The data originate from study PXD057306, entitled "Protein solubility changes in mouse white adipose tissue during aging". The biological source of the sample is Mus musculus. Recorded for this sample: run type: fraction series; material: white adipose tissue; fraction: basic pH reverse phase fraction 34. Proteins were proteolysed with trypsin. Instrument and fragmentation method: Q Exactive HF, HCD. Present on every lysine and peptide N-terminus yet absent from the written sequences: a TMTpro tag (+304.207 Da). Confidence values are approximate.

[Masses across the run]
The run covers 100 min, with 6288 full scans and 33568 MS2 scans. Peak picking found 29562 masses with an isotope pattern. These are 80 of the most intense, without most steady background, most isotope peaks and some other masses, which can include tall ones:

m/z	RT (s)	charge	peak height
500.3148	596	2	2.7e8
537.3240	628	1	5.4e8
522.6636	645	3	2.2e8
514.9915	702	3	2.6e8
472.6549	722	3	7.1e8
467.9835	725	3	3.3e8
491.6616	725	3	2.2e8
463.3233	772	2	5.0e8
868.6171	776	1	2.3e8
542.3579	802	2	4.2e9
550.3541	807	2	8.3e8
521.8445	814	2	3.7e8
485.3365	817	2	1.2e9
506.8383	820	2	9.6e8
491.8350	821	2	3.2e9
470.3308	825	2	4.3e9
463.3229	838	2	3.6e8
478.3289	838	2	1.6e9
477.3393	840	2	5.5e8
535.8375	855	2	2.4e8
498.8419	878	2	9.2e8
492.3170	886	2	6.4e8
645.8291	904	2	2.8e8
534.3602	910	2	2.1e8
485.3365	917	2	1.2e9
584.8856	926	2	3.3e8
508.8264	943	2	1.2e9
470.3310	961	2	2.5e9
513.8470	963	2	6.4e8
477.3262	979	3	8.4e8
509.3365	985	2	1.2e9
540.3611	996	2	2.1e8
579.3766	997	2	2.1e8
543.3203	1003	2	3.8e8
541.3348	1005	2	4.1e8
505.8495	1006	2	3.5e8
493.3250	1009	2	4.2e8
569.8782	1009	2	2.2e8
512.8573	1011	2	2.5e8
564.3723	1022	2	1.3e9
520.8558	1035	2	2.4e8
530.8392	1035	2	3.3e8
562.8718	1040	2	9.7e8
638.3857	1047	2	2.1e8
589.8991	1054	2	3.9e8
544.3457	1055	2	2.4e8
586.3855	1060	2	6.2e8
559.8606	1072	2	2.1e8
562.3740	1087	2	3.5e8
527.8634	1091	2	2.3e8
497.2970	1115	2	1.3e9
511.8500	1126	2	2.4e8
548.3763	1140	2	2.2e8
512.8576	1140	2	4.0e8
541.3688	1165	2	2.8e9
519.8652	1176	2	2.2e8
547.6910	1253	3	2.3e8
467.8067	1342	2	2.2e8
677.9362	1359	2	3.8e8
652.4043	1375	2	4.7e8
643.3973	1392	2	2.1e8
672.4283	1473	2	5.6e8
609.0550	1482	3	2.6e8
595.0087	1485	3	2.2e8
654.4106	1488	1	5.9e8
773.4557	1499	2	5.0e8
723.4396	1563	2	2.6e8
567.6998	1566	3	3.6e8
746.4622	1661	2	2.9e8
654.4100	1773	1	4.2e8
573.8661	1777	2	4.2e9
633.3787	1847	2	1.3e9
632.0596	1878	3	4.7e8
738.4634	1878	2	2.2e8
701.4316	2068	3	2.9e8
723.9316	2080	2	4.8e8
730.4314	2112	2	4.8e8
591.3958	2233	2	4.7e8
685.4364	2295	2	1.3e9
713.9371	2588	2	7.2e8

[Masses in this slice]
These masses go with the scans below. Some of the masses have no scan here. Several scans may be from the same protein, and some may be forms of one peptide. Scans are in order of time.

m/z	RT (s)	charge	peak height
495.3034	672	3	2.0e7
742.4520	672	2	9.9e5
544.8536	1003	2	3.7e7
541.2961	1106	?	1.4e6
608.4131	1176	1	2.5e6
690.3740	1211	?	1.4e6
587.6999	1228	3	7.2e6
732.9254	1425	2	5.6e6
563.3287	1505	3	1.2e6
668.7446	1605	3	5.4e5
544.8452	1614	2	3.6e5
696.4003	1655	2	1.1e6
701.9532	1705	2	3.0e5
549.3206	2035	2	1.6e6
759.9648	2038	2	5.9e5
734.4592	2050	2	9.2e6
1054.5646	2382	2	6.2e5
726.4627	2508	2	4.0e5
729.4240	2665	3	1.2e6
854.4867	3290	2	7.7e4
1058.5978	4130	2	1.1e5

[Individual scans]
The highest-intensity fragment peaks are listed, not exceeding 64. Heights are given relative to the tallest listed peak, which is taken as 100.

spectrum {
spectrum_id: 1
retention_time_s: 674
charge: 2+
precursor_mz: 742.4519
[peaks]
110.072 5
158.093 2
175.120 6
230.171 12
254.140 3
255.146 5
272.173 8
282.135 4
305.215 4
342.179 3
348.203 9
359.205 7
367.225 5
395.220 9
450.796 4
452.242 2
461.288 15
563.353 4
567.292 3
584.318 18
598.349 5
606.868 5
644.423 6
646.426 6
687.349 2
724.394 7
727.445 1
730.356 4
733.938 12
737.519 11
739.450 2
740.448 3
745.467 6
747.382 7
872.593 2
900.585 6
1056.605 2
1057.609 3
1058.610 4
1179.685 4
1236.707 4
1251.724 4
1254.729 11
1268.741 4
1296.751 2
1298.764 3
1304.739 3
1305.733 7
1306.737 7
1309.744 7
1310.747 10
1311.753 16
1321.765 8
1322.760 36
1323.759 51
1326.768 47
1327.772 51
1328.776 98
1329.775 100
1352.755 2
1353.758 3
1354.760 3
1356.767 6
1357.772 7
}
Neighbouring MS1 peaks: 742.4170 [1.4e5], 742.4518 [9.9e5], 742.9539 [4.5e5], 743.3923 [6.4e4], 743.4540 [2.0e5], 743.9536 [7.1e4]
Best match: KYPQSPR
Reliability: firm, 99%
Matched peaks: 158.093 is y1-NH3, 175.120 is y1, 255.146 is y2-NH3, 272.173 is y2, 305.215 is cleaved tag, 342.179 is y3-NH3, 359.205 is y3, 563.353 is b4++, 567.292 is y5-NH3, 584.318 is y5, 598.349 is b5-NH3++, 606.868 is b5++, 730.356 is y6-NH3, 733.938 is precursor-NH3++, 737.519 is b1, 747.382 is y6, 872.593 is a2, 900.585 is b2

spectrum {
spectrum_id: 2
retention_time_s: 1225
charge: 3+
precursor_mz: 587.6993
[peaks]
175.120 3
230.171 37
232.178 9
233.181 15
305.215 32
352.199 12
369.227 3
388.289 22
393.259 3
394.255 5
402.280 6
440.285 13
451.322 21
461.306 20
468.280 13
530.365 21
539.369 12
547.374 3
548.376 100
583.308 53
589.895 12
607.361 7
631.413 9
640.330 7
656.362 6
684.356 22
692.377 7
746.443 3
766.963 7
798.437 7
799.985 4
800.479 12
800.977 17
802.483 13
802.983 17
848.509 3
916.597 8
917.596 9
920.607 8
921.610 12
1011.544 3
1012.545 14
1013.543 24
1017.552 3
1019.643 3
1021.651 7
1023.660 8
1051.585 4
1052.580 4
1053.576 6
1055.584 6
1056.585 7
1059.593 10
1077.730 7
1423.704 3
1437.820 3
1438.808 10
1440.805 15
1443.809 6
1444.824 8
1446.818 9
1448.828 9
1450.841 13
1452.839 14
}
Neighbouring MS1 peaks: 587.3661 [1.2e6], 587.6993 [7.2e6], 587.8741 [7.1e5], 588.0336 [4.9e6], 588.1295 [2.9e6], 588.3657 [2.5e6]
Best match: YDTPKPK
Reliability: firm, 98%
Matched peaks: 305.215 is cleaved tag, 440.285 is a1, 451.322 is y1, 468.280 is b1, 530.365 is y2-H2O, 539.369 is y4++, 548.376 is y2, 583.308 is b2, 589.895 is y5++, 607.361 is b5++, 631.413 is int(TPK), 656.362 is a3, 684.356 is b3, 746.443 is int(DTPK), 1077.730 is y4

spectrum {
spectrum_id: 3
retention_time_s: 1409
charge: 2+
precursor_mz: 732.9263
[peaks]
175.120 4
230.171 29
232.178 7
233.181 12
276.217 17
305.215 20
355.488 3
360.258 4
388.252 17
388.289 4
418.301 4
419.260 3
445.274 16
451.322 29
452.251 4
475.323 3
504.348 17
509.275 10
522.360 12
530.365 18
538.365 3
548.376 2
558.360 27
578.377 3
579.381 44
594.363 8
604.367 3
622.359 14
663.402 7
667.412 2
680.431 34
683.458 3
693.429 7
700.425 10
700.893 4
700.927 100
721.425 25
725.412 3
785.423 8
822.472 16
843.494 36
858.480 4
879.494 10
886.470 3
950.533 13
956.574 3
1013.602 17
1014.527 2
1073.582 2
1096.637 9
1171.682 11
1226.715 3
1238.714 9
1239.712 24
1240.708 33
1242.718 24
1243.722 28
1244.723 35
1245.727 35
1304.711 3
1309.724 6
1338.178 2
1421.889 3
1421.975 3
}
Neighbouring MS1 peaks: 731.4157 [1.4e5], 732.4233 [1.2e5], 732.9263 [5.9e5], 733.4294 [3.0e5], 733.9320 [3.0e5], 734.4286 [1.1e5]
Best match: M(+15.99)GIYTGAK
Reliability: firm, 99%
Matched peaks: 305.215 is cleaved tag, 445.274 is b2-CH4SO, 451.322 is y1, 452.251 is b1, 504.348 is y2-H2O, 509.275 is b2, 522.360 is y2, 558.360 is b3-CH4SO, 579.381 is y3, 594.363 is a3, 622.359 is b3, 663.402 is y4-NH3, 680.431 is y4, 700.927 is precursor-CH4SO++, 721.425 is b4-CH4SO, 785.423 is b4, 822.472 is b5-CH4SO, 843.494 is y5, 858.480 is a5, 879.494 is b6-CH4SO, 886.470 is b5, 950.533 is b7-CH4SO, 956.574 is y6, 1013.602 is y7, 1014.527 is b7

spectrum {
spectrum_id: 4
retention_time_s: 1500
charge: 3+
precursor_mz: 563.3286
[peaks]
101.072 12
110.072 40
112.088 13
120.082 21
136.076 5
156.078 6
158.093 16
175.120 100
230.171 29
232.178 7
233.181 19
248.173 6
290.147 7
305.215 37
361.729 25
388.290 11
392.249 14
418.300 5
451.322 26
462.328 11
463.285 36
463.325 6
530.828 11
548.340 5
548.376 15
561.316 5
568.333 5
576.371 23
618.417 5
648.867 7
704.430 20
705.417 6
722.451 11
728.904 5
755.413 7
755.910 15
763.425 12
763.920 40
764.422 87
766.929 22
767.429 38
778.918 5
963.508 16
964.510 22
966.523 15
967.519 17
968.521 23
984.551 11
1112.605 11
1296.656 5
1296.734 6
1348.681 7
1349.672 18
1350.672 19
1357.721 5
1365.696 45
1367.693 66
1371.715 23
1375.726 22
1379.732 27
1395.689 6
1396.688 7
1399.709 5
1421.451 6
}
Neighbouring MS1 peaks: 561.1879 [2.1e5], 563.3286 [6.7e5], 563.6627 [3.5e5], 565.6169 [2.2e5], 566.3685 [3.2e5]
Best match: SALQFDKDR
Reliability: firm, 99%
Matched peaks: 101.072 is imm(Q), 112.088 is imm(R-NH3), 120.082 is imm(F), 158.093 is y1-NH3, 175.120 is y1, 290.147 is y2, 305.215 is cleaved tag, 361.729 is y3++, 392.249 is b1, 463.285 is b2, 548.376 is a3, 576.371 is b3, 648.867 is y8++, 704.430 is b4, 722.451 is y3, 966.523 is b6, 967.519 is y5-NH3, 984.551 is y5, 1112.605 is y6, 1296.734 is y8

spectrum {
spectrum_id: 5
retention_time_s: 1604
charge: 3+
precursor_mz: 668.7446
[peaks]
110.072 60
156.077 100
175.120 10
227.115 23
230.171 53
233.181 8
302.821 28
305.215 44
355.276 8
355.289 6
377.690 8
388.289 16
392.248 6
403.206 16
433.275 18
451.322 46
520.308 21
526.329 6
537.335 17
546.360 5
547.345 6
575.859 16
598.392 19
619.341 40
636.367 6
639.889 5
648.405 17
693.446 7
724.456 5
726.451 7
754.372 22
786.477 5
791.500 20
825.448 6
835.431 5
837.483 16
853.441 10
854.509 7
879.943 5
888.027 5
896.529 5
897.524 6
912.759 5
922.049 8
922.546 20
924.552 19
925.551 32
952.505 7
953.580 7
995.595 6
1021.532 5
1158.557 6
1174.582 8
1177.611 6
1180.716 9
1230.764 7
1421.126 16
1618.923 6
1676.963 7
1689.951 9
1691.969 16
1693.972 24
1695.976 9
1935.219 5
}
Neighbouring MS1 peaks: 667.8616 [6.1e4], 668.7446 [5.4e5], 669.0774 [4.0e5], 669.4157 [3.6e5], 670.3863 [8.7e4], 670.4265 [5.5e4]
Best match: QADKVQQFK
Reliability: firm, 99%
Matched peaks: 305.215 is cleaved tag, 433.275 is b1, 451.322 is y1, 526.329 is b4++, 575.859 is b5++, 598.392 is y2, 619.341 is b3, 639.889 is b6++, 693.446 is y6++, 726.451 is y3, 786.477 is y8++, 837.483 is y4-NH3, 854.509 is y4, 953.580 is y5

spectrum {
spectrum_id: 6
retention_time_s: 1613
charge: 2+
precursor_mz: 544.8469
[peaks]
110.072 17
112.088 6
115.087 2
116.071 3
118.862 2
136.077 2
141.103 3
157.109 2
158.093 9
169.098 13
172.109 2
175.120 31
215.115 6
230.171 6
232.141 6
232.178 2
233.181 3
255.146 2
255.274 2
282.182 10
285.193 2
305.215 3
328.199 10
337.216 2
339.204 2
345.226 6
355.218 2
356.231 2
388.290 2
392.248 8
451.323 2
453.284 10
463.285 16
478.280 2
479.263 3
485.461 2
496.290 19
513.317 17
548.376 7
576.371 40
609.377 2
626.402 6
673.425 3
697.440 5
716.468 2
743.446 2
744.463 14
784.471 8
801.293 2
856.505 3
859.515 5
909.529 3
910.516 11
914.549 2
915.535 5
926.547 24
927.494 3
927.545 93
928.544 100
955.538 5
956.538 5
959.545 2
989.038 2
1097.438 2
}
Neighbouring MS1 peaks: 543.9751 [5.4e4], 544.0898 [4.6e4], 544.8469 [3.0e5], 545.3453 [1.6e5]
Best match: SALPALGR
Reliability: firm, 99%
Matched peaks: 112.088 is imm(R-NH3), 157.109 is y1-H2O, 158.093 is y1-NH3, 175.120 is y1, 215.115 is y2-NH3, 232.141 is y2, 282.182 is int(ALP), 305.215 is cleaved tag, 328.199 is y3-NH3, 339.204 is int(PALG), 345.226 is y3, 392.248 is b1, 463.285 is b2, 496.290 is y5-NH3, 513.317 is y5, 548.376 is a3, 576.371 is b3, 609.377 is y6-NH3, 626.402 is y6, 673.425 is b4, 697.440 is y7, 716.468 is a5, 744.463 is b5

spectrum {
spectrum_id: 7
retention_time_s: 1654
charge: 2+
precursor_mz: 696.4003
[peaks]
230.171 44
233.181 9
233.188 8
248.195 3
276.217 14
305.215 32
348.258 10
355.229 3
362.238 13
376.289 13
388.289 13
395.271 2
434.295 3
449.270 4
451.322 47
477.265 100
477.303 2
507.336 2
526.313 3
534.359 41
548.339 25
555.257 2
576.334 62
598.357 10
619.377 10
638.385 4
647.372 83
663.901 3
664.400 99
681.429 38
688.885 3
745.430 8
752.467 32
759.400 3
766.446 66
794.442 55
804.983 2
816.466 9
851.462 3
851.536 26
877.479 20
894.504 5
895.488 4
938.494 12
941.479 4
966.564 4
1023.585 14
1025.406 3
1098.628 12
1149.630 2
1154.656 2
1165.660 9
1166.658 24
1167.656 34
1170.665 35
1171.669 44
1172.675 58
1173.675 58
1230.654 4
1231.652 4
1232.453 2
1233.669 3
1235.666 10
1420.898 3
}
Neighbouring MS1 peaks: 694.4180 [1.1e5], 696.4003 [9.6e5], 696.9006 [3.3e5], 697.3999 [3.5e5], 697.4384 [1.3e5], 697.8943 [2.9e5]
Best match: GDVAFM(+15.99)K
Reliability: firm, 99%
Matched peaks: 305.215 is cleaved tag, 362.238 is b1, 434.295 is y1-NH3, 449.270 is a2, 451.322 is y1, 477.265 is b2, 534.359 is y2-CH4SO, 548.339 is a3, 576.334 is b3, 598.357 is y2, 619.377 is a4, 647.372 is b4, 664.400 is precursor-CH4SO++, 681.429 is y3-CH4SO, 745.430 is y3, 752.467 is y4-CH4SO, 766.446 is a5, 794.442 is b5, 816.466 is y4, 851.536 is y5-CH4SO, 877.479 is b6-CH4SO, 941.479 is b6, 966.564 is y6-CH4SO

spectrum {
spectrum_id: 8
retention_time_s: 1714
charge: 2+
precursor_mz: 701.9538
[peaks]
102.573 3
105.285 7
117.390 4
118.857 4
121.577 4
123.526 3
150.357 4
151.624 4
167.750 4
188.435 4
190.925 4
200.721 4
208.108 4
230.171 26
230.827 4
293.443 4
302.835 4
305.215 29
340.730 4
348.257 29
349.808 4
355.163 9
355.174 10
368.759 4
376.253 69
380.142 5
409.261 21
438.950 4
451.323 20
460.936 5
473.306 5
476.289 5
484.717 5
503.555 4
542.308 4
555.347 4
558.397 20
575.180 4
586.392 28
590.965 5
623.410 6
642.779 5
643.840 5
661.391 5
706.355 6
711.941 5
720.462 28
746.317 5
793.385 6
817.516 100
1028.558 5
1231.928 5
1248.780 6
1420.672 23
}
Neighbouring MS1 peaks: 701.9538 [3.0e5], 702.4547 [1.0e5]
Best match: APLPPATK
Reliability: firm, 99%
Matched peaks: 305.215 is cleaved tag, 348.257 is a1, 376.253 is b1, 409.261 is y5++, 451.323 is y1, 473.306 is b2, 476.289 is int(PLPPA), 558.397 is a3, 586.392 is b3, 623.410 is y3, 720.462 is y4, 817.516 is y5

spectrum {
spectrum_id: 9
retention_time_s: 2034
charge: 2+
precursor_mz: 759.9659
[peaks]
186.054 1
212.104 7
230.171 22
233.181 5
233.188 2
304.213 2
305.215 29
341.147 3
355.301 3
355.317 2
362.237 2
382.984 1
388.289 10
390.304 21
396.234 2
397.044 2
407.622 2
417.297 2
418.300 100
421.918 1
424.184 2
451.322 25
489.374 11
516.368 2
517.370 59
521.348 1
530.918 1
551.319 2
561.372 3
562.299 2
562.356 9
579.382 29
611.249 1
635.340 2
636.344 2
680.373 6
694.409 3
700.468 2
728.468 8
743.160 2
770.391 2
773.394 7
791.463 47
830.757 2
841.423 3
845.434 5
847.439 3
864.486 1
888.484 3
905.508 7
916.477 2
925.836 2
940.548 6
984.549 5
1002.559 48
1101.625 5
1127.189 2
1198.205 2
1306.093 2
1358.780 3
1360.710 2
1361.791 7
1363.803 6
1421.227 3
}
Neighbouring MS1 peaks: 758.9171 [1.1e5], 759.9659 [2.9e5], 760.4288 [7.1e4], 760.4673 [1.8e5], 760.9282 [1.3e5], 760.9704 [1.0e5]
Best match: LVPNPDQK
Reliability: firm, 99%
Matched peaks: 212.104 is int(PN), 305.215 is cleaved tag, 341.147 is int(PDQ), 390.304 is a1, 396.234 is y4++, 418.300 is b1, 424.184 is int(PNPD), 451.322 is y1, 489.374 is a2, 517.370 is b2, 551.319 is y7++, 561.372 is y2-H2O, 562.356 is y2-NH3, 579.382 is y2, 694.409 is y3, 700.468 is a4, 728.468 is b4, 791.463 is y4, 888.484 is y5-NH3, 905.508 is y5, 940.548 is b6, 984.549 is y6-H2O, 1002.559 is y6, 1101.625 is y7

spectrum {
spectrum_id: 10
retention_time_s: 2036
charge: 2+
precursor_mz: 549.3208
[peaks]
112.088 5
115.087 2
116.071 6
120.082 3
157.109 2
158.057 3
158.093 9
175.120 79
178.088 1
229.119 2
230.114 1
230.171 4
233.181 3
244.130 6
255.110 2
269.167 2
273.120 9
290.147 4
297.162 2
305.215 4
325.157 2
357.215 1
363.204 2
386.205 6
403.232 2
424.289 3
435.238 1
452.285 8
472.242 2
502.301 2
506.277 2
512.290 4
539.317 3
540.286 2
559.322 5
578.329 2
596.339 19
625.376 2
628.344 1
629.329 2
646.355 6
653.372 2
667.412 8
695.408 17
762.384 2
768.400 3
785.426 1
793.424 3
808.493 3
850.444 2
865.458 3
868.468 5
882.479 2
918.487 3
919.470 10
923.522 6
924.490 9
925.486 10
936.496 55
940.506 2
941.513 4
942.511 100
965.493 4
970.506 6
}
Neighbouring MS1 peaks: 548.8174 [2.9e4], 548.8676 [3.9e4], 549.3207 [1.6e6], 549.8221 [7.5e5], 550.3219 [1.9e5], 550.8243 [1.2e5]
Best match: FSGVLDR
Reliability: firm, 99%
Matched peaks: 112.088 is imm(R-NH3), 120.082 is imm(F), 157.109 is y1-H2O, 158.093 is y1-NH3, 175.120 is y1, 244.130 is int(SGV), 273.120 is y2-NH3, 290.147 is y2, 305.215 is cleaved tag, 357.215 is int(SGVL), 386.205 is y3-NH3, 403.232 is y3, 424.289 is a1, 452.285 is b1, 502.301 is y4, 539.317 is b2, 559.322 is y5, 578.329 is b3-H2O, 596.339 is b3, 628.344 is y6-H2O, 629.329 is y6-NH3, 646.355 is y6, 667.412 is a4, 695.408 is b4, 808.493 is b5, 923.522 is b6

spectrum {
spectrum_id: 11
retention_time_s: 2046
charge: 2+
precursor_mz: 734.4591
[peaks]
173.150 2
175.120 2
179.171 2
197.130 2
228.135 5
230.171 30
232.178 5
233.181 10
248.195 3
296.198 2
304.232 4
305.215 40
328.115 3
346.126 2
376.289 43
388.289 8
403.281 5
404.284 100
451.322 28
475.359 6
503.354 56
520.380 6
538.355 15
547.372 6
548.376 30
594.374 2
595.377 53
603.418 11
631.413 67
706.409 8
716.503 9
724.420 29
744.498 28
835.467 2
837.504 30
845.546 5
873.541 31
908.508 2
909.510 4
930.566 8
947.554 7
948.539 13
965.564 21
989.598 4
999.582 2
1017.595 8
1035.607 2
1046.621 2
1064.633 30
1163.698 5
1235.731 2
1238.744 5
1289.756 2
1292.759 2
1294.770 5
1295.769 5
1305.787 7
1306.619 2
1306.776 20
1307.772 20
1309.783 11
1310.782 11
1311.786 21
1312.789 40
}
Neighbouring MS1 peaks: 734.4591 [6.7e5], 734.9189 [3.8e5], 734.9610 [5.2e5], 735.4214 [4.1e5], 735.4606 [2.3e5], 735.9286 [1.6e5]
Best match: VVQLEGSK
Reliability: firm, 99%
Matched peaks: 228.135 is int(VQ), 305.215 is cleaved tag, 376.289 is a1, 404.284 is b1, 451.322 is y1, 475.359 is a2, 503.354 is b2, 538.355 is y2, 595.377 is y3, 603.418 is a3, 631.413 is b3, 706.409 is y4-H2O, 716.503 is a4, 724.420 is y4, 744.498 is b4, 837.504 is y5, 845.546 is a5, 873.541 is b5, 930.566 is b6, 947.554 is y6-H2O, 948.539 is y6-NH3, 965.564 is y6, 989.598 is a7, 999.582 is b7-H2O, 1017.595 is b7, 1046.621 is y7-H2O, 1064.633 is y7

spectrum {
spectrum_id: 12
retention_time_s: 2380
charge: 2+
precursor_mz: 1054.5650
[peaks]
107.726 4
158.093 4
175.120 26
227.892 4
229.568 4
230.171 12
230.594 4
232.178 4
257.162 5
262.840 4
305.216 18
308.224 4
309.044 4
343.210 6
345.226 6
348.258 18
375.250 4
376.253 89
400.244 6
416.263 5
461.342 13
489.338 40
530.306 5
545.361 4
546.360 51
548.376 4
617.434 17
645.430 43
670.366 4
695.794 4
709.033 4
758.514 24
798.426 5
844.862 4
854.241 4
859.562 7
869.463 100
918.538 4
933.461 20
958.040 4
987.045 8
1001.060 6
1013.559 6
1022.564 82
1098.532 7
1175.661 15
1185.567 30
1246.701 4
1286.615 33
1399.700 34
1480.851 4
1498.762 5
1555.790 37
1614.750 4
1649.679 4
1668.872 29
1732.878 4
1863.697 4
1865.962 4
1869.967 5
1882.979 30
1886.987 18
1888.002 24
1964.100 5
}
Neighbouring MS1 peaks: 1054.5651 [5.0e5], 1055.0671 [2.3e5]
Best match: AIGVLTSGGDAQGM(+15.99)NAAVR
Reliability: firm, 99%
Matched peaks: 158.093 is y1-NH3, 175.120 is y1, 257.162 is y2-NH3, 305.216 is cleaved tag, 345.226 is y3, 348.258 is a1, 376.253 is b1, 416.263 is y4, 461.342 is a2, 489.338 is b2, 530.306 is y5, 546.360 is b3, 617.434 is a4, 645.430 is b4, 670.366 is y7-CH4SO, 758.514 is b5, 798.426 is y8-CH4SO, 859.562 is b6, 869.463 is y9-CH4SO, 933.461 is y9, 1022.564 is precursor-CH4SO++, 1098.532 is y12-CH4SO, 1175.661 is b10, 1185.567 is y13-CH4SO, 1246.701 is b11, 1286.615 is y14-CH4SO, 1399.700 is y15-CH4SO, 1498.762 is y16-CH4SO, 1555.790 is y17-CH4SO, 1668.872 is y18-CH4SO, 1732.878 is y18

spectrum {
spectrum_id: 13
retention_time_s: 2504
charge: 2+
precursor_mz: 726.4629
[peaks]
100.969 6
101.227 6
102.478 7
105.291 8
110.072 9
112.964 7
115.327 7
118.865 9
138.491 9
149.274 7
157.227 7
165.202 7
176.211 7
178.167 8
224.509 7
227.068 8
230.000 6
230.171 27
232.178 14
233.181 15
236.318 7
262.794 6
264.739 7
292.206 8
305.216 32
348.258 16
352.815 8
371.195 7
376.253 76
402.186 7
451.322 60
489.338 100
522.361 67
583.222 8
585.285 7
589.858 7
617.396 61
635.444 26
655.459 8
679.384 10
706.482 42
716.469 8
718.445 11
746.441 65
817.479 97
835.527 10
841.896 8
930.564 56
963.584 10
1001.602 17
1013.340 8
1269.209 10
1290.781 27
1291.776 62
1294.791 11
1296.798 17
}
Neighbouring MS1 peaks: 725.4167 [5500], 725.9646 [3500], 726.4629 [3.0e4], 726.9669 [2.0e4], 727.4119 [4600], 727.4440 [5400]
Best match: AIQEALAK
Reliability: firm, 99%
Matched peaks: 305.216 is cleaved tag, 348.258 is a1, 371.195 is int(IQE), 376.253 is b1, 451.322 is y1, 489.338 is b2, 522.361 is y2, 617.396 is b3, 635.444 is y3, 706.482 is y4, 718.445 is a4, 746.441 is b4, 817.479 is b5, 835.527 is y5, 930.564 is b6, 963.584 is y6, 1001.602 is b7

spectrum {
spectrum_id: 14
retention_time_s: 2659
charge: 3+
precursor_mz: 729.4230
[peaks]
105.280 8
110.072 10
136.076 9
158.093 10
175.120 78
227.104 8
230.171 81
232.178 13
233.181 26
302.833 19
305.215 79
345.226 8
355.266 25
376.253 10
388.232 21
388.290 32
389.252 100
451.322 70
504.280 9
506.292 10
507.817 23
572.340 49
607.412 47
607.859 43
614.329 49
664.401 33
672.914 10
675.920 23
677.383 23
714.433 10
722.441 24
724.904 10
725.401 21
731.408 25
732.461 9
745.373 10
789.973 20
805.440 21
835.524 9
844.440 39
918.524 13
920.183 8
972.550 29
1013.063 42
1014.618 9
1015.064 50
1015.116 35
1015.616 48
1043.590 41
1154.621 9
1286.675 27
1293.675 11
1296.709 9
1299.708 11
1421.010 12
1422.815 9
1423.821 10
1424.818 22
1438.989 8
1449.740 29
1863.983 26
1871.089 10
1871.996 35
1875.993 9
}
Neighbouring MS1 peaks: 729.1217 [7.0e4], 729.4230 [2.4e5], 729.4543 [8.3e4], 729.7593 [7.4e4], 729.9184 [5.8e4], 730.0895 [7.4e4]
Best match: KYNEALQINDTIR
Reliability: firm, 99%
Matched peaks: 136.076 is imm(Y), 158.093 is y1-NH3, 175.120 is y1, 305.215 is cleaved tag, 389.252 is y3, 504.280 is y4, 507.817 is b3++, 572.340 is b4++, 607.859 is b5++, 664.401 is b6++, 731.408 is y6, 972.550 is y8, 1043.590 is y9, 1154.621 is y10-H2O, 1286.675 is y11, 1449.740 is y12

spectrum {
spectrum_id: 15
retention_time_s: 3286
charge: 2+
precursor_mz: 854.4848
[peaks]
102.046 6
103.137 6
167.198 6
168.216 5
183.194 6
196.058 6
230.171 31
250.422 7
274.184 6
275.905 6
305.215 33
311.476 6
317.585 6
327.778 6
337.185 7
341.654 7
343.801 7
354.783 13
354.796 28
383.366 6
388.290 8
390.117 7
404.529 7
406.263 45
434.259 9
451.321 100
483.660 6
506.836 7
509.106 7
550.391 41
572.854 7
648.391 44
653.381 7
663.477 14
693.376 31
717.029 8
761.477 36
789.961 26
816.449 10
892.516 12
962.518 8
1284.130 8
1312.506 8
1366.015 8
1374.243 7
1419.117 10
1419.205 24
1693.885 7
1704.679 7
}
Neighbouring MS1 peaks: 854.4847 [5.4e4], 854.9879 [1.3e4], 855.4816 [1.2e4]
Best match: TIELMYSDK
Reliability: firm, 99%
Matched peaks: 305.215 is cleaved tag, 406.263 is b1, 451.321 is y1, 648.391 is b3, 653.381 is y3, 761.477 is b4, 816.449 is y4, 892.516 is b5

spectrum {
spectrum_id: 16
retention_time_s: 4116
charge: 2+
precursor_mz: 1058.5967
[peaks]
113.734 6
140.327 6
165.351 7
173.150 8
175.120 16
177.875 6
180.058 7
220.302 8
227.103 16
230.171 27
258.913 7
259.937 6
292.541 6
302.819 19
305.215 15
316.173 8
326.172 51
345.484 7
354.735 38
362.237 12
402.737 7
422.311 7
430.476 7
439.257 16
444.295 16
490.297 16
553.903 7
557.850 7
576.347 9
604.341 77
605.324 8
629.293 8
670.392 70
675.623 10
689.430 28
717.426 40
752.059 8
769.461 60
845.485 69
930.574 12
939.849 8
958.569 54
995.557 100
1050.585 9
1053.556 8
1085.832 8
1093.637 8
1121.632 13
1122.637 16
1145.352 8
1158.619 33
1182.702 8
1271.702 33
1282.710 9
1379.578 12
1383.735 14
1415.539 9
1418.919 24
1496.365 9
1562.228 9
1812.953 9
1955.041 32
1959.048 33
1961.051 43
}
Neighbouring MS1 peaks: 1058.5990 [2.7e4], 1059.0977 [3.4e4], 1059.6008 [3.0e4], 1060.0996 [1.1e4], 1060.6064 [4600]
Best match: GQNIQLYPEVPEVLGR
Reliability: firm, 99%
Matched peaks: 175.120 is y1, 227.103 is int(PE), 305.215 is cleaved tag, 326.172 is int(PEV), 362.237 is b1, 439.257 is int(PEVL), 444.295 is y4, 490.297 is b2, 576.347 is a3, 604.341 is b3, 670.392 is y6, 689.430 is a4, 717.426 is b4, 769.461 is y7, 845.485 is b5, 930.574 is a6, 958.569 is b6, 995.557 is y9, 1093.637 is a7, 1121.632 is b7, 1122.637 is b7 iso1, 1158.619 is y10, 1271.702 is y11

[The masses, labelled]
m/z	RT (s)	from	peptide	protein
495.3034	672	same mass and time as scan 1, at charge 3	KYPQSPR	Asph
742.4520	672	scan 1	KYPQSPR	Asph
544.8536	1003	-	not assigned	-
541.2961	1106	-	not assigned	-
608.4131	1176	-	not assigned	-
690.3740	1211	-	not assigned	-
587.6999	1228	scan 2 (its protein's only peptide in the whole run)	YDTPKPK	Ssr2 (rests on one peptide)
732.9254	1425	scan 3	M(+15.99)GIYTGAK	Pfkp
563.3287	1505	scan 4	SALQFDKDR	Crocc
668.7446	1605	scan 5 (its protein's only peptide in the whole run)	QADKVQQFK	Phkb (rests on one peptide)
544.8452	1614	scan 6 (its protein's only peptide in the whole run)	SALPALGR	Nat10 (rests on one peptide)
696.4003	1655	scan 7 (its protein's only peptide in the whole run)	GDVAFM(+15.99)K	Inhca (rests on one peptide)
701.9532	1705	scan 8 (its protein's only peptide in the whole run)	APLPPATK	Inppl1 (rests on one peptide)
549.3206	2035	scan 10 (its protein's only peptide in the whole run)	FSGVLDR	Igkv1-122 (rests on one peptide)
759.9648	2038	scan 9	LVPNPDQK	Thbs1
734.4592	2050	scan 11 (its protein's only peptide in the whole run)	VVQLEGSK	Pgd (rests on one peptide)
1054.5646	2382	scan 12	AIGVLTSGGDAQGM(+15.99)NAAVR	Pfkp (or a close relative)
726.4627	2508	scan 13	AIQEALAK	Eif5b
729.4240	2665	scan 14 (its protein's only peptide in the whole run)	KYNEALQINDTIR	Ifih1 (rests on one peptide)
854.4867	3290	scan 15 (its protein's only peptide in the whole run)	TIELMYSDK	Usp25 (rests on one peptide)
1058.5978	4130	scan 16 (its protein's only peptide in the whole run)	GQNIQLYPEVPEVLGR	Mdp1 (rests on one peptide)

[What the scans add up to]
- Scans 3 and 12: 2 peptides of ATP-dependent 6-phosphofructokinase, platelet type (Pfkp, Q9WUA3). These scans cover residues 25-43 and 48-55 of its 784 residues. 1 of the peptides could also come from a close relative.